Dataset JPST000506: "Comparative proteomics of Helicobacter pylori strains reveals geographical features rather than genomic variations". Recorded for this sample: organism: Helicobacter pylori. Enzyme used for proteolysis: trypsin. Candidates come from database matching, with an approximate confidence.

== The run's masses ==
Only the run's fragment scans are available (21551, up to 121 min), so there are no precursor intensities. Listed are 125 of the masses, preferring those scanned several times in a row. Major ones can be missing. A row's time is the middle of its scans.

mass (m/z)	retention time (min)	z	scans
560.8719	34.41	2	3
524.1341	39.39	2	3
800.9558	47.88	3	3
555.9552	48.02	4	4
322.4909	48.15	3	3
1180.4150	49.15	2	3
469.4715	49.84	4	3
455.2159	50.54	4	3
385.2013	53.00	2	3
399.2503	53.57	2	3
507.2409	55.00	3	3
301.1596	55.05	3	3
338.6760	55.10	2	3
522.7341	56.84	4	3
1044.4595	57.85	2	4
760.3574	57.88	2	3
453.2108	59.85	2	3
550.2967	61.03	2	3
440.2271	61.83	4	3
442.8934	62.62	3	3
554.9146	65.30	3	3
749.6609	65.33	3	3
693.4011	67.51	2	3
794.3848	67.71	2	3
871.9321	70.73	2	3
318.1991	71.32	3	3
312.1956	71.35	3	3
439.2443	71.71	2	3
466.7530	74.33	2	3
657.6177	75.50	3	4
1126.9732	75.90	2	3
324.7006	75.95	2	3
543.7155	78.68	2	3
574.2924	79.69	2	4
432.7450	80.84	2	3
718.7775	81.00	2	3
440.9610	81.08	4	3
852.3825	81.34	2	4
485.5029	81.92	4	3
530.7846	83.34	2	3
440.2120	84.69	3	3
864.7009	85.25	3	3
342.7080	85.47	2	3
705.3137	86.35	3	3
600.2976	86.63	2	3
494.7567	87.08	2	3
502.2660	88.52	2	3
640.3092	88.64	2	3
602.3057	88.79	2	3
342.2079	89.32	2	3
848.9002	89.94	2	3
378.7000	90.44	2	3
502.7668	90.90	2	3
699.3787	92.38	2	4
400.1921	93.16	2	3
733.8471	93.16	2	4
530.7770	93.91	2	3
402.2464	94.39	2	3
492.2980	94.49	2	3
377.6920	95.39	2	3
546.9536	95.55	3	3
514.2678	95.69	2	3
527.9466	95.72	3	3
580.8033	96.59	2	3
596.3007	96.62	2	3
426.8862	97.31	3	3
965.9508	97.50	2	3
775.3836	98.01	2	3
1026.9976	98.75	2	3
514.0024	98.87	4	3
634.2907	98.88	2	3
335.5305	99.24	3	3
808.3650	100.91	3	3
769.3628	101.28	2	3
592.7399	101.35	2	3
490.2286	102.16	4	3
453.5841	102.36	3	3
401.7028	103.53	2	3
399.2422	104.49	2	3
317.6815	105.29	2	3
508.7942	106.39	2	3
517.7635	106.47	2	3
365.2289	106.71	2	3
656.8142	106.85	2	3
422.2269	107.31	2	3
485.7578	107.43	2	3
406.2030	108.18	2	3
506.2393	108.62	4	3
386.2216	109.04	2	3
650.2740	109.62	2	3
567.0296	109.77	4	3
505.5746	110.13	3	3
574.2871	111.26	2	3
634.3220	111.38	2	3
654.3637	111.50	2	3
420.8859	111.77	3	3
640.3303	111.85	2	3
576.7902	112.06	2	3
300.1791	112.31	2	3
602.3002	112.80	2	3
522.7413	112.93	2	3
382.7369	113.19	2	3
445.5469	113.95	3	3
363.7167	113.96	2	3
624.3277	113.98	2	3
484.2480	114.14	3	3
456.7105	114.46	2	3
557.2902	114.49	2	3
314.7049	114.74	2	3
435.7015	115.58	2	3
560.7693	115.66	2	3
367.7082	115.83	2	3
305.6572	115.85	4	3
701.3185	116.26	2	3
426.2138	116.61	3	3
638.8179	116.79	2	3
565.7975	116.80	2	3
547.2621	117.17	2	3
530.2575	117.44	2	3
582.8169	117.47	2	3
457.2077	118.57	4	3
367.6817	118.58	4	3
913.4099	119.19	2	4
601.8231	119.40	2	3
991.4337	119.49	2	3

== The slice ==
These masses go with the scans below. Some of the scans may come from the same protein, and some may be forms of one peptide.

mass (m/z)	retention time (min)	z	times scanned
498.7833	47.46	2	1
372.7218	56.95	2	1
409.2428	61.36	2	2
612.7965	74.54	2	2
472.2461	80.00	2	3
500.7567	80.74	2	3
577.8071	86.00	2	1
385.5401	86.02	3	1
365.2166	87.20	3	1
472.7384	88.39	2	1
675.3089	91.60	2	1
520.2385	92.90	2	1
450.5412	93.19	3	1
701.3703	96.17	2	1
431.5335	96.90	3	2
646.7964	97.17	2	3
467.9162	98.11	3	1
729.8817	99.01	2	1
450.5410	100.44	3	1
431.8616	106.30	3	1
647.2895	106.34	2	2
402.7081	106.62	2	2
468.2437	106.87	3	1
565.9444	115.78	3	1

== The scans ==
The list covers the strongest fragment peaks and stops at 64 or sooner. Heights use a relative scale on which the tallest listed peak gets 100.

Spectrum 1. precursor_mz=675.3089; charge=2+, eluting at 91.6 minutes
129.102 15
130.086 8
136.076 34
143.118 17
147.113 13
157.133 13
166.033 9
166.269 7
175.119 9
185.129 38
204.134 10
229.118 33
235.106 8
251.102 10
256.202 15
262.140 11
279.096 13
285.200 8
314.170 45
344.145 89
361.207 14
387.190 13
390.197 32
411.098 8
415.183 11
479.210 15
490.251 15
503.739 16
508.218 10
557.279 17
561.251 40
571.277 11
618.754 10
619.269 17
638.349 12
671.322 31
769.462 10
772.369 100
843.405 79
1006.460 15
Interpretation: LDDYATNSH[Carbamidomethyl]TR
Estimated confidence: 0.70
Alternative assignments: other (0.30)
Peaks accounted for:
175.119: y1
557.279: y4
671.322: y5
772.369: y6
843.405: y7
1006.460: y8
503.739: y8++
561.251: y9++
229.118: b2
344.145: b3
235.106: int YA
251.102: int DY-CO
279.096: int DY
136.076: Y immonium

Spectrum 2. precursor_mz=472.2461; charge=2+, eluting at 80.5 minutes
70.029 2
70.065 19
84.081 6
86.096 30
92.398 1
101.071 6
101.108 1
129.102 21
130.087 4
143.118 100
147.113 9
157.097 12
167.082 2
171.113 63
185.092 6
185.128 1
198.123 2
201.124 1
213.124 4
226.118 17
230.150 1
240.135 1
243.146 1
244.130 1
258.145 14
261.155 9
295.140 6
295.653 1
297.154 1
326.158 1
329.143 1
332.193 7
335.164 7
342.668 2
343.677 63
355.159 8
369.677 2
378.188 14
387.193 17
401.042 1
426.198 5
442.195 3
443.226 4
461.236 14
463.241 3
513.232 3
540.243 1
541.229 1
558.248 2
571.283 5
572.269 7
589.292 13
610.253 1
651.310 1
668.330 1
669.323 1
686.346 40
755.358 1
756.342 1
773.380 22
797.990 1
Interpretation: GLSPQEANK
Estimated confidence: 0.99
Peaks accounted for:
147.113: y1
261.155: y2
332.193: y3
461.236: y4
589.292: y5
686.346: y6
343.677: y6++
773.380: y7
387.193: y7++
171.113: b2
258.145: b3
129.102: y1-H2O
130.087: y1-NH3
243.146: y2-H2O
244.130: y2-NH3
443.226: y4-H2O
571.283: y5-H2O
572.269: y5-NH3
668.330: y6-H2O
669.323: y6-NH3
335.164: y6-NH3++
378.188: y7-H2O++
240.135: b3-H2O
143.118: a2
230.150: a3
463.241: precursor-H2O++
157.097: int SP-CO
167.082: int SP-H2O
185.092: int SP
198.123: int PQ-CO
201.124: int LS
226.118: int PQ
329.143: int QEA
355.159: int PQE
426.198: int PQEA
442.195: int SPQE
540.243: int PQEAN
70.065: P immonium
84.081: K-NH3 immonium
86.096: L/I immonium
101.071: Q immonium
101.108: K immonium

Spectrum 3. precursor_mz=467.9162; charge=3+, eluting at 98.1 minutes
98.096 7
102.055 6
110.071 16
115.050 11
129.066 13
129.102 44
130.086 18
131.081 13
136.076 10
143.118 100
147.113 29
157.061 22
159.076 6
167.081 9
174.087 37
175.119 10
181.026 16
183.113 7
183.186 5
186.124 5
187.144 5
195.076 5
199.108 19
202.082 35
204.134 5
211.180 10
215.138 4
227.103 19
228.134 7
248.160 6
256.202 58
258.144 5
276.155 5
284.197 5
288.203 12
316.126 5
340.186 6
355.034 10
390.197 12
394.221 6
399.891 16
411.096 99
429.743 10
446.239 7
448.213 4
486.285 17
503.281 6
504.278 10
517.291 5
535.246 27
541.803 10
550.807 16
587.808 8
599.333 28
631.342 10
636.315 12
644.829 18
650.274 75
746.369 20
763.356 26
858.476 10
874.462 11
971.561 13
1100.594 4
Interpretation: INSNVKDGAINEK
Estimated confidence: 0.80
Alternative assignments: INSNVKN[Deamidated]GAINEK (0.05)
The fragments do not clearly separate these candidates.
Fragments explained for the first candidate:
147.113: y1
276.155: y2
390.197: y3
503.281: y4
631.342: y6
746.369: y7
874.462: y8
587.808: y11++
644.829: y12++
228.134: b2
129.102: y1-H2O
130.086: y1-NH3
258.144: y2-H2O
636.315: y12-NH3++
102.055: E immonium

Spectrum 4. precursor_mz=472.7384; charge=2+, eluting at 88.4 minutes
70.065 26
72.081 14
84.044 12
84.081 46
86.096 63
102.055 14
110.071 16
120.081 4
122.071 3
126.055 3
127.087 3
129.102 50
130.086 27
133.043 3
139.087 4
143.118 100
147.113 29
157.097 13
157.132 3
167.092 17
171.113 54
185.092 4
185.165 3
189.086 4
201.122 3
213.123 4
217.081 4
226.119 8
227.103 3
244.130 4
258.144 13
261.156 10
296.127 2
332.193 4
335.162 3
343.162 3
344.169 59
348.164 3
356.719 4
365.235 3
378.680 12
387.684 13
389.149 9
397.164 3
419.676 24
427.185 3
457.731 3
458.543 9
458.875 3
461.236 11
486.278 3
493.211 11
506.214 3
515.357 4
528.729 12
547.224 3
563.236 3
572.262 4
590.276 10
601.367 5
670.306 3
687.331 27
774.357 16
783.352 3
Compared with scan 2, this peptide measures about 0.98 Da heavier. Shared peaks include that scan's b2, b3, y1, y2, y3 and y4. Moved by the same mass, divided by the ion's charge: scan 2's y5 to 590.276, y6 to 687.331, y6++ to 344.169, y7 to 774.357, y7++ to 387.684.
Interpretation: GLSPQ[Deamidated]EANK
Estimated confidence: 0.99
Peaks accounted for:
147.113: y1
261.156: y2
332.193: y3
461.236: y4
590.276: y5
687.331: y6
344.169: y6++
774.357: y7
387.684: y7++
171.113: b2
258.144: b3
129.102: y1-H2O
130.086: y1-NH3
244.130: y2-NH3
572.262: y5-H2O
670.306: y6-NH3
335.162: y6-H2O++
378.680: y7-H2O++
143.118: a2
157.097: int SP-CO
185.092: int SP
201.122: int LS
227.103: int PQ[Deamidated]
427.185: int PQ[Deamidated]EA
70.065: P immonium
84.044: E-H2O immonium
84.081: K-NH3 immonium
86.096: L/I immonium
102.055: E immonium

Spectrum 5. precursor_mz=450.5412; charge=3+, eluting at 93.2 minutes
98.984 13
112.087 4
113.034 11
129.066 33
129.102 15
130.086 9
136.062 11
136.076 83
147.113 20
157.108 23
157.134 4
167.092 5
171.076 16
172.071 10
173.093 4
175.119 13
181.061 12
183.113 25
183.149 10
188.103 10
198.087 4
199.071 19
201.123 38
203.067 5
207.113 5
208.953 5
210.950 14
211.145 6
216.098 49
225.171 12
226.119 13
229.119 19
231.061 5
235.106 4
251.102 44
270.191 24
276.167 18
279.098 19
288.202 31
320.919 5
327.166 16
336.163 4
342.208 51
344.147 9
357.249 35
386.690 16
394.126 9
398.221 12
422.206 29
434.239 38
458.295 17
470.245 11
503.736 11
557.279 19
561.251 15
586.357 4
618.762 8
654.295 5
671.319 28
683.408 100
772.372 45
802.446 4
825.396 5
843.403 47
Interpretation: LDDYATNSH[Carbamidomethyl]TR
Estimated confidence: 0.75
Alternative assignments: other (0.25)
Peaks accounted for:
175.119: y1
276.167: y2
470.245: y3
557.279: y4
671.319: y5
336.163: y5++
772.372: y6
386.690: y6++
843.403: y7
422.206: y7++
503.736: y8++
561.251: y9++
618.762: y10++
229.119: b2
344.147: b3
157.108: y1-H2O
654.295: y5-NH3
825.396: y7-H2O
201.123: a2
394.126: int DDY
112.087: R-NH3 immonium
136.076: Y immonium

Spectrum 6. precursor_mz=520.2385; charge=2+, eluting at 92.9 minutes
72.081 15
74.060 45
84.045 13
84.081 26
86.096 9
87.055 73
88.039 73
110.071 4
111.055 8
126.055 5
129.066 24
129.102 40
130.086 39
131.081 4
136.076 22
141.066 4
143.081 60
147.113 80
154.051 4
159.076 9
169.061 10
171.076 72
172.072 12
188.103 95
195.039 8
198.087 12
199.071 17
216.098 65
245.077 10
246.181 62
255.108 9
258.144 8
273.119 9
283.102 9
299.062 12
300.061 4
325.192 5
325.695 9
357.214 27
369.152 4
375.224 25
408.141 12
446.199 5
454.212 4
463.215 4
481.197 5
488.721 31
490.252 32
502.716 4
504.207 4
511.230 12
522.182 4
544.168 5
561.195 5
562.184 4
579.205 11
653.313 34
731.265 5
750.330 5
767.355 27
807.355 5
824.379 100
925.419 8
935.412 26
Interpretation: NTGNYDEVK
Estimated confidence: 0.99
Peaks accounted for:
147.113: y1
246.181: y2
375.224: y3
490.252: y4
653.313: y5
767.355: y6
824.379: y7
925.419: y8
463.215: y8++
216.098: b2
273.119: b3
129.102: y1-H2O
130.086: y1-NH3
357.214: y3-H2O
750.330: y6-NH3
807.355: y7-NH3
454.212: y8-H2O++
198.087: b2-H2O
199.071: b2-NH3
255.108: b3-H2O
369.152: b4-H2O
87.055: a1
188.103: a2
511.230: precursor-H2O++
131.081: int TG-CO
141.066: int TG-H2O
159.076: int TG
172.072: int GN
245.077: int DE
408.141: int YDE
522.182: int NYDE
72.081: V immonium
74.060: T immonium
84.045: E-H2O immonium
84.081: K-NH3 immonium
88.039: D immonium
136.076: Y immonium

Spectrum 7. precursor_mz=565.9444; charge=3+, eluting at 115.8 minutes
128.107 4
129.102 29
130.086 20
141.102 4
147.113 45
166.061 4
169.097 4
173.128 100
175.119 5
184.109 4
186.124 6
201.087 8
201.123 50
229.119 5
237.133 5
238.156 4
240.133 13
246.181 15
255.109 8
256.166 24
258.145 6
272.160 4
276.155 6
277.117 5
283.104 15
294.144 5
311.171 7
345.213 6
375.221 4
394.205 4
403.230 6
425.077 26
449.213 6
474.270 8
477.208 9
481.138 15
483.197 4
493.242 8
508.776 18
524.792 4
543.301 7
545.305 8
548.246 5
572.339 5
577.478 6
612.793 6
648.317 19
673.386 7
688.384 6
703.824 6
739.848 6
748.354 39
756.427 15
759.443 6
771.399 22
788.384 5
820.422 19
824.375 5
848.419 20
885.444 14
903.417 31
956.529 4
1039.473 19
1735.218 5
Compared with scan 6, this peptide measures about 656.35 Da heavier. Shared peaks include that scan's y1, y2, y3 and y7.
Interpretation: TVAEAK[Carbamidomethyl]NTGNYDEVK
Estimated confidence: 0.90
Peaks accounted for:
147.113: y1
246.181: y2
375.221: y3
824.375: y7
1039.473: y9
612.793: y10++
648.317: y11++
748.354: y13++
201.123: b2
272.160: b3
771.399: b7
129.102: y1-H2O
130.086: y1-NH3
703.824: y12-H2O++
739.848: y13-NH3++
173.128: a2
201.087: int AE
229.119: int EV

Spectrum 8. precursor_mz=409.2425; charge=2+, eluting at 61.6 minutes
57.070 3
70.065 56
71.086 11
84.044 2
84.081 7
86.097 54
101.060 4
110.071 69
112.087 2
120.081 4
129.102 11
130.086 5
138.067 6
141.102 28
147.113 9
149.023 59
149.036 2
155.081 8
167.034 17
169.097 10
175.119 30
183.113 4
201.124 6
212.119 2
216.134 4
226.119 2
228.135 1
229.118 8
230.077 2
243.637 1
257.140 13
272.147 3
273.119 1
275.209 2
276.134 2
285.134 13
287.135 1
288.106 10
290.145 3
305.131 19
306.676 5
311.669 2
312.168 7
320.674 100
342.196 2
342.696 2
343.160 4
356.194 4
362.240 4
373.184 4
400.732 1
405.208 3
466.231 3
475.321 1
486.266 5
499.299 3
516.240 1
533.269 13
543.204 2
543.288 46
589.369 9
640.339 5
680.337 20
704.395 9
Interpretation: LDNLSKK
Estimated confidence: 0.90
Peaks accounted for:
147.113: y1
275.209: y2
362.240: y3
475.321: y4
589.369: y5
704.395: y6
229.118: b2
343.160: b3
129.102: y1-H2O
130.086: y1-NH3
201.124: a2
400.732: precursor-NH3++
84.081: K-NH3 immonium
86.097: L/I immonium

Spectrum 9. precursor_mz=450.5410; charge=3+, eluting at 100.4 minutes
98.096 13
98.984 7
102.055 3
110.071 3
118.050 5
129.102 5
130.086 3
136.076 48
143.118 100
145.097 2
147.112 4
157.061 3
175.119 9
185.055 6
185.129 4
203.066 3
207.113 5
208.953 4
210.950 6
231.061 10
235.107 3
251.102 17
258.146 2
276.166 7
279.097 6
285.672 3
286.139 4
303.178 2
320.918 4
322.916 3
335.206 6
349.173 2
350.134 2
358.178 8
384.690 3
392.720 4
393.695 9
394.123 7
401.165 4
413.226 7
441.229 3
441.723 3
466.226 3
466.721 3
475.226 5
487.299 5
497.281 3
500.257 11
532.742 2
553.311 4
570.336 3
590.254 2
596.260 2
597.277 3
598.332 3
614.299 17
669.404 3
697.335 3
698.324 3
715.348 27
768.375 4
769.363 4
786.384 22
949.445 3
Interpretation: [Carbamidomethyl]-LDDYATNSHTR
Estimated confidence: 0.90
Peaks accounted for:
175.119: y1
276.166: y2
413.226: y3
207.113: y3++
500.257: y4
614.299: y5
715.348: y6
358.178: y6++
786.384: y7
393.695: y7++
949.445: y8
475.226: y8++
532.742: y9++
590.254: y10++
286.139: b2
401.165: b3
597.277: y5-NH3
697.335: y6-H2O
698.324: y6-NH3
349.173: y6-H2O++
768.375: y7-H2O
769.363: y7-NH3
384.690: y7-H2O++
466.226: y8-H2O++
143.118: a1
258.146: a2
203.066: int DD-CO
231.061: int DD
235.107: int YA
251.102: int DY-CO
279.097: int DY
350.134: int DYA
394.123: int DDY
110.071: H immonium
136.076: Y immonium

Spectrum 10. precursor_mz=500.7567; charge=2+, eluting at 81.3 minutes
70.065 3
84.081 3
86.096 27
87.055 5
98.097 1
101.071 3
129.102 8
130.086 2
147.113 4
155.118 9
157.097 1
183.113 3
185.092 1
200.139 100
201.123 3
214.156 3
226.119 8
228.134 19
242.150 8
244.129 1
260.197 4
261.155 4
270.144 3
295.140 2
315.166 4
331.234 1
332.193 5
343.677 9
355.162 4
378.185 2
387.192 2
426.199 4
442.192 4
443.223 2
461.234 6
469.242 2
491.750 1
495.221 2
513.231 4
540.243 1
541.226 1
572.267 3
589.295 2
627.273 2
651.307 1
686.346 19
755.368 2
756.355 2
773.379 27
Compared with scan 2, the neutral mass is about 57.02 Da heavier. The peaks in common include scan 2's y2, y3, y4, y5, y6, y6++, y7 and y7++. Shifted by that mass: that scan's b2 to 228.134, b3 to 315.166.
Interpretation: [Carbamidomethyl]-GLSPQEANK
Estimated confidence: 0.65
Alternative assignments: other (0.35)
Peaks accounted for:
147.113: y1
261.155: y2
332.193: y3
461.234: y4
589.295: y5
686.346: y6
343.677: y6++
773.379: y7
387.192: y7++
228.134: b2
315.166: b3
129.102: y1-H2O
130.086: y1-NH3
244.129: y2-NH3
443.223: y4-H2O
572.267: y5-NH3
755.368: y7-H2O
756.355: y7-NH3
378.185: y7-H2O++
651.307: b6-H2O
87.055: a1
200.139: a2
491.750: precursor-H2O++
157.097: int SP-CO
183.113: int LS-H2O
185.092: int SP
201.123: int LS
226.119: int PQ
355.162: int PQE
426.199: int PQEA
442.192: int SPQE
540.243: int PQEAN
70.065: P immonium
84.081: K-NH3 immonium
86.096: L/I immonium
101.071: Q immonium

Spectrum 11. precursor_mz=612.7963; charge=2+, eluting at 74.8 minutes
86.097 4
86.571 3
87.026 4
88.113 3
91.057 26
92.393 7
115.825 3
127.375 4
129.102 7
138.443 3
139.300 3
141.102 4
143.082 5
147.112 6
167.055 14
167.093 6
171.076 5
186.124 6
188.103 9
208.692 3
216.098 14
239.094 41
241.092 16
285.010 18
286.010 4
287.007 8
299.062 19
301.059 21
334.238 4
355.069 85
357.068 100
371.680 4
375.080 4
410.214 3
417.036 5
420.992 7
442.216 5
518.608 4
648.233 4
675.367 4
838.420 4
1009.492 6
Interpretation: NTGNYDEVK[Carbamidomethyl]K
Estimated confidence: 0.15
Alternative assignments: NTGNYDE[Carbamidomethyl]VKK (0.15); NTGNYD[Carbamidomethyl]EVKK (0.10); other (0.60)
The site of the modification is ambiguous.
Fragments explained for the first candidate:
147.112: y1
675.367: y5
838.420: y6
1009.492: y8
216.098: b2
129.102: y1-H2O
648.233: b6-NH3
188.103: a2

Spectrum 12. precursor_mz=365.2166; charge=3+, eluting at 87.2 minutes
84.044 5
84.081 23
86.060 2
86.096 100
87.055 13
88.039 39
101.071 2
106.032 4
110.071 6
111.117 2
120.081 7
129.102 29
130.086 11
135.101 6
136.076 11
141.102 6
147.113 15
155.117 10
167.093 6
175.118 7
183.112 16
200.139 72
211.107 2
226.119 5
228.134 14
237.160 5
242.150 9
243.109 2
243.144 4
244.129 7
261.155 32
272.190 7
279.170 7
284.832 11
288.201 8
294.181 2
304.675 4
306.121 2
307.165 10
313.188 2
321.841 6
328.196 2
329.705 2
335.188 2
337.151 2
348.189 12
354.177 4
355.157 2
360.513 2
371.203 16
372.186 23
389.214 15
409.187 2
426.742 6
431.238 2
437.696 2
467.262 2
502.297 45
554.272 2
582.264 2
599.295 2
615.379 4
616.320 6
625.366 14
Interpretation: [Acetyl]-HTVVIIQNK
Estimated confidence: 0.25
Alternative assignments: other (0.75)
Peaks accounted for:
147.113: y1
261.155: y2
389.214: y3
502.297: y4
615.379: y5
129.102: y1-H2O
130.086: y1-NH3
243.144: y2-H2O
244.129: y2-NH3
371.203: y3-H2O
372.186: y3-NH3
84.044: Q-NH3 immonium
84.081: K-NH3 immonium
86.096: L/I immonium
87.055: N immonium
101.071: Q immonium
110.071: H immonium

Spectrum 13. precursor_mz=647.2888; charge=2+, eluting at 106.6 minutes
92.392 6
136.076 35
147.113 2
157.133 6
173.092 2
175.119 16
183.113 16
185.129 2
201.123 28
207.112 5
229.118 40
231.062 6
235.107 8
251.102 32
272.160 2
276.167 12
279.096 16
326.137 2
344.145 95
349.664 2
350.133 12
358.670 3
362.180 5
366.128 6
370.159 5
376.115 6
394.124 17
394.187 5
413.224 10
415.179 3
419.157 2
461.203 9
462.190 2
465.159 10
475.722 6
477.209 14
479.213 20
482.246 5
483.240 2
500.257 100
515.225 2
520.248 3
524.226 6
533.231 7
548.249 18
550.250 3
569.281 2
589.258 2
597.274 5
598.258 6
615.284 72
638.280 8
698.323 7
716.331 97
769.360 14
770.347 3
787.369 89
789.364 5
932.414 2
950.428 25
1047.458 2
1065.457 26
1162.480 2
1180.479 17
Compared with scan 9, the neutral mass is about 56.04 Da lighter. Shared peaks include scan 9's y1, y2, y3 and y4.
Interpretation: LDDYATN[Deamidated]SHTR
Estimated confidence: 0.99
Peaks accounted for:
175.119: y1
276.167: y2
413.224: y3
500.257: y4
615.284: y5
716.331: y6
358.670: y6++
787.369: y7
394.187: y7++
950.428: y8
475.722: y8++
1065.457: y9
533.231: y9++
1180.479: y10
229.118: b2
344.145: b3
482.246: y4-H2O
597.274: y5-H2O
598.258: y5-NH3
698.323: y6-H2O
349.664: y6-H2O++
769.360: y7-H2O
770.347: y7-NH3
932.414: y8-H2O
524.226: y9-H2O++
1162.480: y10-H2O
326.137: b3-H2O
201.123: a2
638.280: precursor-H2O++
173.092: int AT
207.112: int YA-CO
231.062: int DD
235.107: int YA
251.102: int DY-CO
279.096: int DY
350.133: int DYA
394.124: int DDY
465.159: int DDYA
136.076: Y immonium

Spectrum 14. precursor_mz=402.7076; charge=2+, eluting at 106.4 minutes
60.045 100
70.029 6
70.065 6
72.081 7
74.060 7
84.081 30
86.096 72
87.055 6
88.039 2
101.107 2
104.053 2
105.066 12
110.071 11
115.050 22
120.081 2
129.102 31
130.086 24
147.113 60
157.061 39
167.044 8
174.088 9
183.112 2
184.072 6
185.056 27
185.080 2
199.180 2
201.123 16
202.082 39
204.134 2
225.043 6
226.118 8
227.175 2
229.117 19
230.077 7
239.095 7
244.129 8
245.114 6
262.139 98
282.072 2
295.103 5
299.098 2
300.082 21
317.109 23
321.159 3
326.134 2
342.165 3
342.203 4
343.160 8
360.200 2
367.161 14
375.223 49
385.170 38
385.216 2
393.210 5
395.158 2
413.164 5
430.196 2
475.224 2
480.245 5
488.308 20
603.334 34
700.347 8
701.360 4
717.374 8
Interpretation: SNDLIDK
Estimated confidence: 0.99
Peaks accounted for:
147.113: y1
262.139: y2
375.223: y3
488.308: y4
603.334: y5
717.374: y6
202.082: b2
317.109: b3
430.196: b4
129.102: y1-H2O
130.086: y1-NH3
244.129: y2-H2O
245.114: y2-NH3
700.347: y6-NH3
184.072: b2-H2O
185.056: b2-NH3
299.098: b3-H2O
300.082: b3-NH3
413.164: b4-NH3
60.045: a1
174.088: a2
199.180: int LI-CO
201.123: int DL-CO
227.175: int LI
229.117: int DL
230.077: int ND
342.203: int DLI
343.160: int NDL
84.081: K-NH3 immonium
86.096: L/I immonium
87.055: N immonium
88.039: D immonium
101.107: K immonium

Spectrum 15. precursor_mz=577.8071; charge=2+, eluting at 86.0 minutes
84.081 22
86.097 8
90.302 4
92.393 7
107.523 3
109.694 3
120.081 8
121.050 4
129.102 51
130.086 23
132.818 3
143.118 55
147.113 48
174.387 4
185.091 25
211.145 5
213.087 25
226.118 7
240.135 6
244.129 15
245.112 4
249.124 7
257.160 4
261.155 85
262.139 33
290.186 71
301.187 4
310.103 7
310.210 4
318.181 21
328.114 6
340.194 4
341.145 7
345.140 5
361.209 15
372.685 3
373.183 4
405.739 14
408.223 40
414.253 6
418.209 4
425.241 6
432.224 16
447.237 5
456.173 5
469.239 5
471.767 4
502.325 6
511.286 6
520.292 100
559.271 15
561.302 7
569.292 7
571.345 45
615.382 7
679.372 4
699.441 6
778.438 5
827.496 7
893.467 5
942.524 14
Interpretation: DPDQKPIVDK
Estimated confidence: 0.99
Peaks accounted for:
147.113: y1
262.139: y2
361.209: y3
571.345: y5
699.441: y6
827.496: y7
414.253: y7++
942.524: y8
471.767: y8++
520.292: y9++
213.087: b2
328.114: b3
456.173: b4
893.467: b8
447.237: b8++
129.102: y1-H2O
130.086: y1-NH3
244.129: y2-H2O
245.112: y2-NH3
405.739: y7-NH3++
511.286: y9-H2O++
310.103: b3-H2O
185.091: a2
569.292: precursor-NH3++
211.145: int PI
257.160: int QK
310.210: int PIV
341.145: int PDQ
425.241: int PIVD
469.239: int PDQK
679.372: int PDQKPI
84.081: K-NH3 immonium
86.097: L/I immonium

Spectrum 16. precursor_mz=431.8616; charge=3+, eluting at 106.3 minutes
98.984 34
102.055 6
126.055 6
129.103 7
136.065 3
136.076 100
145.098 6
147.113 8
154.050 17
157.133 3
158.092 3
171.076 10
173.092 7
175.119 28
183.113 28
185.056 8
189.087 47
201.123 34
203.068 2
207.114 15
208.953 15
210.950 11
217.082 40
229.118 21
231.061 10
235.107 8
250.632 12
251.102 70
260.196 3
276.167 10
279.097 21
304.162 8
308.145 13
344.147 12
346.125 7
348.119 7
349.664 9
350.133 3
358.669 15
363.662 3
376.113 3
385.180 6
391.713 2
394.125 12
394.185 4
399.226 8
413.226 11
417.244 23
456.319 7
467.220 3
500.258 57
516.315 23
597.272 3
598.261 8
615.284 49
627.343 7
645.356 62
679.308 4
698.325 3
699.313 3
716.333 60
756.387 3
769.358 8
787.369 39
Same neutral mass as scan 13, in a different charge state and at about the same time. Shared peaks include that scan's y2, y3, y4, y5, y6, y6++, y7 and y7++.
Interpretation: LDDYATN[Deamidated]SHTR
Estimated confidence: 0.99
Peaks accounted for:
175.119: y1
276.167: y2
413.226: y3
207.114: y3++
500.258: y4
250.632: y4++
615.284: y5
308.145: y5++
716.333: y6
358.669: y6++
787.369: y7
394.185: y7++
229.118: b2
344.147: b3
158.092: y1-NH3
597.272: y5-H2O
598.261: y5-NH3
698.325: y6-H2O
349.664: y6-H2O++
769.358: y7-H2O
385.180: y7-H2O++
201.123: a2
145.098: int AT-CO
173.092: int AT
185.056: int N[Deamidated]S-H2O
189.087: int TN[Deamidated]-CO
203.068: int N[Deamidated]S
217.082: int TN[Deamidated]
231.061: int DD
235.107: int YA
251.102: int DY-CO
279.097: int DY
350.133: int DYA
394.125: int DDY
136.076: Y immonium

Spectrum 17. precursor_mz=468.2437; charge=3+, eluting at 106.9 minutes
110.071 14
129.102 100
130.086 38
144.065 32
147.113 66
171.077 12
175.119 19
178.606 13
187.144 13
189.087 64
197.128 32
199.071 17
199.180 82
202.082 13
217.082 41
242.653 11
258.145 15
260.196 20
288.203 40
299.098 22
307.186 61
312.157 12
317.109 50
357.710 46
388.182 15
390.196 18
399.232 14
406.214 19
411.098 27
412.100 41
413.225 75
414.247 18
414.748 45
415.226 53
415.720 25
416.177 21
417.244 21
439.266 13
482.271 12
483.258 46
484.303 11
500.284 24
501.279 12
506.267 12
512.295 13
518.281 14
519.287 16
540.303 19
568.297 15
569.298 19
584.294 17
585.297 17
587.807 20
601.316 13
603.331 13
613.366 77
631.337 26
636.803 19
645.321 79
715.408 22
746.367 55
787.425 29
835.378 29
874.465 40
Interpretation: IN[Deamidated]SNVKDGAINEK
Estimated confidence: 0.98
Peaks accounted for:
147.113: y1
390.196: y3
631.337: y6
746.367: y7
874.465: y8
587.807: y11++
645.321: y12++
129.102: y1-H2O
130.086: y1-NH3
258.145: y2-H2O
636.803: y12-NH3++

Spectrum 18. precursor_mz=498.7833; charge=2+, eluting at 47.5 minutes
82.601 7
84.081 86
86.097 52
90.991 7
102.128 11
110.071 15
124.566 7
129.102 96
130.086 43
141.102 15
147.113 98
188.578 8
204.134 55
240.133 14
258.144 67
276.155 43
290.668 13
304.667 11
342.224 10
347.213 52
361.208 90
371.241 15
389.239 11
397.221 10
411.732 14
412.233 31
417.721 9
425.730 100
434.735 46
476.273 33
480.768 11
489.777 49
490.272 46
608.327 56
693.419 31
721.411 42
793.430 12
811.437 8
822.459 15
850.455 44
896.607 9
Interpretation: [Carbamidomethyl]-KREHLEK
Estimated confidence: 0.50
Alternative assignments: K[Carbamidomethyl]REHLEK (0.05); KREH[Carbamidomethyl]LEK (0.05); other (0.40)
The site of the modification is ambiguous.
Fragments explained for the first candidate:
147.113: y1
276.155: y2
389.239: y3
811.437: y6
342.224: b2
608.327: b4
304.667: b4++
721.411: b5
361.208: b5++
850.455: b6
425.730: b6++
129.102: y1-H2O
130.086: y1-NH3
258.144: y2-H2O
793.430: y6-H2O
397.221: y6-H2O++
693.419: a5
822.459: a6
489.777: precursor-H2O++
490.272: precursor-NH3++
84.081: K-NH3 immonium
86.097: L/I immonium
110.071: H immonium

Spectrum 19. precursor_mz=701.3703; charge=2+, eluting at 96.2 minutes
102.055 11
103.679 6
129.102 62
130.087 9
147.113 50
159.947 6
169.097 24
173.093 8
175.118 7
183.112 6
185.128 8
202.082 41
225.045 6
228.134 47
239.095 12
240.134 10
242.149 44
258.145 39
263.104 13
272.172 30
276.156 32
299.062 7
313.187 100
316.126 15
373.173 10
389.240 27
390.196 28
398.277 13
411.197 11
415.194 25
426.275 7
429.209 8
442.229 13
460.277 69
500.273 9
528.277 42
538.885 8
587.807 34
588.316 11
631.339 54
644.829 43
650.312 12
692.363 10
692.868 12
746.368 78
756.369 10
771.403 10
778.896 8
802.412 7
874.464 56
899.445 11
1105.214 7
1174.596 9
Relative to scan 17, this peptide measures about 0.98 Da lighter. Shared peaks include that scan's y1, y3, y6, y7, y8 and y11++. Moved by the same mass, divided by the ion's charge: that scan's y12++ to 644.829.
Interpretation: INSNVKDGAINEK
Estimated confidence: 0.99
Peaks accounted for:
147.113: y1
276.156: y2
390.196: y3
631.339: y6
746.368: y7
874.464: y8
1174.596: y11
587.807: y11++
644.829: y12++
228.134: b2
429.209: b4
528.277: b5
771.403: b7
129.102: y1-H2O
130.087: y1-NH3
258.145: y2-H2O
373.173: y3-NH3
411.197: b4-H2O
692.363: precursor-H2O++
185.128: int AI
202.082: int NS
242.149: int GAI
316.126: int NSN
415.194: int NSNV
102.055: E immonium
692.868: precursor-H2O++ M+1

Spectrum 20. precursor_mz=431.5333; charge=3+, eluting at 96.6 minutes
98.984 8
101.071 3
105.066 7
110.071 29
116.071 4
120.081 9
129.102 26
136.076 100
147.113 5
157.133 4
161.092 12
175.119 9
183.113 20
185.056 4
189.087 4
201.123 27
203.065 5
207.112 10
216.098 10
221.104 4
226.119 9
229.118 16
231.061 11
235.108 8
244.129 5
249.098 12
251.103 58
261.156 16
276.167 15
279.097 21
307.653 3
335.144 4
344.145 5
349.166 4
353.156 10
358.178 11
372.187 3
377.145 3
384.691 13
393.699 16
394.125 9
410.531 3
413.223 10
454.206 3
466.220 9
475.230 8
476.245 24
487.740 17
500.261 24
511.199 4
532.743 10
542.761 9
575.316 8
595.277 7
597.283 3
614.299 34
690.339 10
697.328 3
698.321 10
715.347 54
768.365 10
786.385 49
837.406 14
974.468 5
Compared with scan 9, this peptide measures about 57.02 Da lighter. The peaks in common include scan 9's y4, y5, y6, y6++, y7, y7++, y8++ and y9++. Moved by the same mass: that scan's b2 to 229.118, b3 to 344.145.
Interpretation: LDDYATNSHTR
Estimated confidence: 0.99
Peaks accounted for:
175.119: y1
276.167: y2
413.223: y3
207.112: y3++
500.261: y4
614.299: y5
307.653: y5++
715.347: y6
358.178: y6++
786.385: y7
393.699: y7++
475.230: y8++
532.743: y9++
229.118: b2
344.145: b3
597.283: y5-NH3
697.328: y6-H2O
698.321: y6-NH3
349.166: y6-H2O++
768.365: y7-H2O
384.691: y7-H2O++
466.220: y8-H2O++
201.123: a2
203.065: int DD-CO
216.098: int TN
231.061: int DD
235.108: int YA
251.103: int DY-CO
279.097: int DY
394.125: int DDY
110.071: H immonium
136.076: Y immonium
Probable second peptide in the scan: TSQHFDVSQNK/3 at m/z 430.87, with y1 147.113, b2 189.087, y2 261.156, b4 454.206, y4 476.245, y5 575.316, y6 690.339, y7 837.406, y8 974.468

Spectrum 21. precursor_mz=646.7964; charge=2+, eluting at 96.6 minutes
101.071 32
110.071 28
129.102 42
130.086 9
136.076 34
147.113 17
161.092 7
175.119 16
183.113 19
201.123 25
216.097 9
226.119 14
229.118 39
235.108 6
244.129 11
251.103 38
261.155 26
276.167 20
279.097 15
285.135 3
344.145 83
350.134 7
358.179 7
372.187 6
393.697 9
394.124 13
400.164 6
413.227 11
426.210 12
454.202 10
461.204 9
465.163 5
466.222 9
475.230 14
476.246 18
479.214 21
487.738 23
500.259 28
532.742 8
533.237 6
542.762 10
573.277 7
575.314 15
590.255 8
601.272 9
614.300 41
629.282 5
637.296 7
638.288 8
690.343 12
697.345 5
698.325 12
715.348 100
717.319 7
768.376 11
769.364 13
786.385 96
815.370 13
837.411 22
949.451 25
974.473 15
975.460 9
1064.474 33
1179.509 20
The same neutral mass as scan 20, in a different charge state and at about the same time. Shared peaks include scan 20's y4, y5, y6, y6++, y7, y7++, y8++ and y9++.
Interpretation: LDDYATNSHTR
Estimated confidence: 0.99
Peaks accounted for:
175.119: y1
276.167: y2
413.227: y3
500.259: y4
614.300: y5
715.348: y6
358.179: y6++
786.385: y7
393.697: y7++
949.451: y8
475.230: y8++
1064.474: y9
532.742: y9++
1179.509: y10
590.255: y10++
229.118: b2
344.145: b3
697.345: y6-H2O
698.325: y6-NH3
768.376: y7-H2O
769.364: y7-NH3
466.222: y8-H2O++
201.123: a2
638.288: precursor-NH3++
216.097: int TN
235.108: int YA
251.103: int DY-CO
279.097: int DY
350.134: int DYA
394.124: int DDY
465.163: int DDYA
110.071: H immonium
136.076: Y immonium

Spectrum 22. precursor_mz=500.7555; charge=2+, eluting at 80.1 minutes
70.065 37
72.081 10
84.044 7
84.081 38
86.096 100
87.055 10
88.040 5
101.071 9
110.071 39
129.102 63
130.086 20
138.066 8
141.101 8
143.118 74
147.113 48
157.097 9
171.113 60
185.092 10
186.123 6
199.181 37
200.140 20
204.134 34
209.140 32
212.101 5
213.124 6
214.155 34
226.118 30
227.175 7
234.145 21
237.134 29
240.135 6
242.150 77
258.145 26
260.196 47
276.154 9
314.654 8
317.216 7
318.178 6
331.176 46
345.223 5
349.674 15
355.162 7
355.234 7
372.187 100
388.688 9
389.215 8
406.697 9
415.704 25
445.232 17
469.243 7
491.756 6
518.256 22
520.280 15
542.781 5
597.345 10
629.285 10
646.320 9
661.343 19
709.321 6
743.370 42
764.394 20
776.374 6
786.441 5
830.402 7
Interpretation: no reliable match

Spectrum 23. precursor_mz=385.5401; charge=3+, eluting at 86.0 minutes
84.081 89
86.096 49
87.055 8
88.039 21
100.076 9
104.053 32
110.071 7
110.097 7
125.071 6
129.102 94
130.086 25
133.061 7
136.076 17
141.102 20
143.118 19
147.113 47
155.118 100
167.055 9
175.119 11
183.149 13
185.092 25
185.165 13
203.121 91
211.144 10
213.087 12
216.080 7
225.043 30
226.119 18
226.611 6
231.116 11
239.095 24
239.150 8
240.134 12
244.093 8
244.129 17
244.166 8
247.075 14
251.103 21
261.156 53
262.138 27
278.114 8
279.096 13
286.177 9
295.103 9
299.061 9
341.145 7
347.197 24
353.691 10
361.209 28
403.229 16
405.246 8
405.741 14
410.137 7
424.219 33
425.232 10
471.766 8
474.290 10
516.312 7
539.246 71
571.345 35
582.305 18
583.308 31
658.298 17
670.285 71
Same neutral mass as scan 15, at another charge and at about the same time. The peaks in common include scan 15's b2, y1, y2, y3, y5 and y8++.
Interpretation: DPDQKPIVDK
Estimated confidence: 0.99
Peaks accounted for:
147.113: y1
262.138: y2
361.209: y3
474.290: y4
571.345: y5
286.177: y5++
471.766: y8++
347.197: y9+++
213.087: b2
129.102: y1-H2O
130.086: y1-NH3
244.129: y2-H2O
405.246: y7-H2O++
405.741: y7-NH3++
88.039: a1
185.092: a2
341.145: int PDQ
84.081: K-NH3 immonium
86.096: L/I immonium

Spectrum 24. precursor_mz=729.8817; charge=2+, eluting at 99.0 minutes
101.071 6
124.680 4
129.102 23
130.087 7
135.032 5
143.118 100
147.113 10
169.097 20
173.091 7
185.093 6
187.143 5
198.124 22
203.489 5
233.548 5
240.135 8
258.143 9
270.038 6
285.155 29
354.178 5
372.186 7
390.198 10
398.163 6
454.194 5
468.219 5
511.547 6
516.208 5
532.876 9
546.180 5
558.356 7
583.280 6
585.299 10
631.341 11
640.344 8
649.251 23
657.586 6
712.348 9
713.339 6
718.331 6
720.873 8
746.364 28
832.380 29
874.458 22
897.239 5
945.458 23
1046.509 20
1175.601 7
Against scan 19, the neutral mass is about 57.02 Da heavier. The peaks in common include that scan's y1, y3, y6, y7 and y8. Moved by the same mass: that scan's b2 to 285.155, b5 to 585.299.
Interpretation: [Carbamidomethyl]-INSNVKDGAINEK
Estimated confidence: 0.75
Alternative assignments: other (0.25)
Peaks accounted for:
147.113: y1
390.198: y3
631.341: y6
746.364: y7
874.458: y8
285.155: b2
372.186: b3
585.299: b5
129.102: y1-H2O
130.087: y1-NH3
258.143: y2-H2O
354.178: b3-H2O
468.219: b4-H2O
143.118: a1
720.873: precursor-H2O++

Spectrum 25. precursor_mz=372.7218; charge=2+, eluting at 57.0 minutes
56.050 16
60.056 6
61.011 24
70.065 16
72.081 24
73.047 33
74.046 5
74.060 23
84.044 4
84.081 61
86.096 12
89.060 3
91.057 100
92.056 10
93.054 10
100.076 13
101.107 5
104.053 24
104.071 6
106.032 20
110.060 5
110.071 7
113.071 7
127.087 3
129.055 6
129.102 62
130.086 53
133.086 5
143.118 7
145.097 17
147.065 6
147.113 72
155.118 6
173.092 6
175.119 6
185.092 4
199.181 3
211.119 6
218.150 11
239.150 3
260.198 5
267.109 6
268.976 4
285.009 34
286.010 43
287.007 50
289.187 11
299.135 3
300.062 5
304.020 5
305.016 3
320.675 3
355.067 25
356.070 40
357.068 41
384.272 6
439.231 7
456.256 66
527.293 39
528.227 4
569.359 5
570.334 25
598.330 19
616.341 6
Interpretation: RALDAAK
Estimated confidence: 0.60
Alternative assignments: other (0.40)
Peaks accounted for:
147.113: y1
218.150: y2
289.187: y3
456.256: b4
527.293: b5
598.330: b6
129.102: y1-H2O
130.086: y1-NH3
211.119: b2-NH3
439.231: b4-NH3
570.334: a6
84.081: K-NH3 immonium
86.096: L/I immonium
101.107: K immonium

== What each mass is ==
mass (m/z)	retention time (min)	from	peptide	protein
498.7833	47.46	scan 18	[Carbamidomethyl]-KREHLEK (only a guess)	cagA, if the peptide is right
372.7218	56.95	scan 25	RALDAAK (uncertain)	-
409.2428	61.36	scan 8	LDNLSKK	a variant or close relative of cagA
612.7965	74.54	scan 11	NTGNYDEVK[Carbamidomethyl]K (only a guess)	cagA, if the peptide is right
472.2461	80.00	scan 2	GLSPQEANK	cagA
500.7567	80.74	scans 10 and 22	[Carbamidomethyl]-GLSPQEANK (uncertain)	cagA, if the peptide is right
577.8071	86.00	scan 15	DPDQKPIVDK	cagA
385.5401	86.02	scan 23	DPDQKPIVDK	cagA
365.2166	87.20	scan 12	[Acetyl]-HTVVIIQNK (only a guess)	-
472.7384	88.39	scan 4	GLSPQ[Deamidated]EANK	cagA
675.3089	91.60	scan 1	LDDYATNSH[Carbamidomethyl]TR (uncertain)	cagA (or a close relative), if the peptide is right
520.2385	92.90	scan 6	NTGNYDEVK	cagA
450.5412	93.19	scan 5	LDDYATNSH[Carbamidomethyl]TR (uncertain)	cagA (or a close relative), if the peptide is right
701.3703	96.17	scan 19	INSNVKDGAINEK	a variant or close relative of cagA
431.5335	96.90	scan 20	LDDYATNSHTR	cagA (or a close relative)
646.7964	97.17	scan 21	LDDYATNSHTR	cagA (or a close relative)
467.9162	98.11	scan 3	INSNVKDGAINEK (uncertain)	a variant or close relative of cagA, if the peptide is right
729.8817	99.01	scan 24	[Carbamidomethyl]-INSNVKDGAINEK (uncertain)	a variant or close relative of cagA, if the peptide is right
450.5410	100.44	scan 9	[Carbamidomethyl]-LDDYATNSHTR	cagA (or a close relative)
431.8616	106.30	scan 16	LDDYATN[Deamidated]SHTR	cagA (or a close relative)
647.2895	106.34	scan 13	LDDYATN[Deamidated]SHTR	cagA (or a close relative)
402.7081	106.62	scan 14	SNDLIDK	cagA (or a close relative)
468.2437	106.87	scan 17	IN[Deamidated]SNVKDGAINEK	a variant or close relative of cagA
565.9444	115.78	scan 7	TVAEAK[Carbamidomethyl]NTGNYDEVK	a variant or close relative of cagA

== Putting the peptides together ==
- Scans 2, 4, 6, 7, 8, 9, 13, 14, 15, 16, 17, 19, 20, 21 and 23: 8 peptides of Cag pathogenicity island protein (cagA, Q9RF16) or of its close relatives. Scans 1, 3, 5, 10, 11, 18 and 24 may belong here too.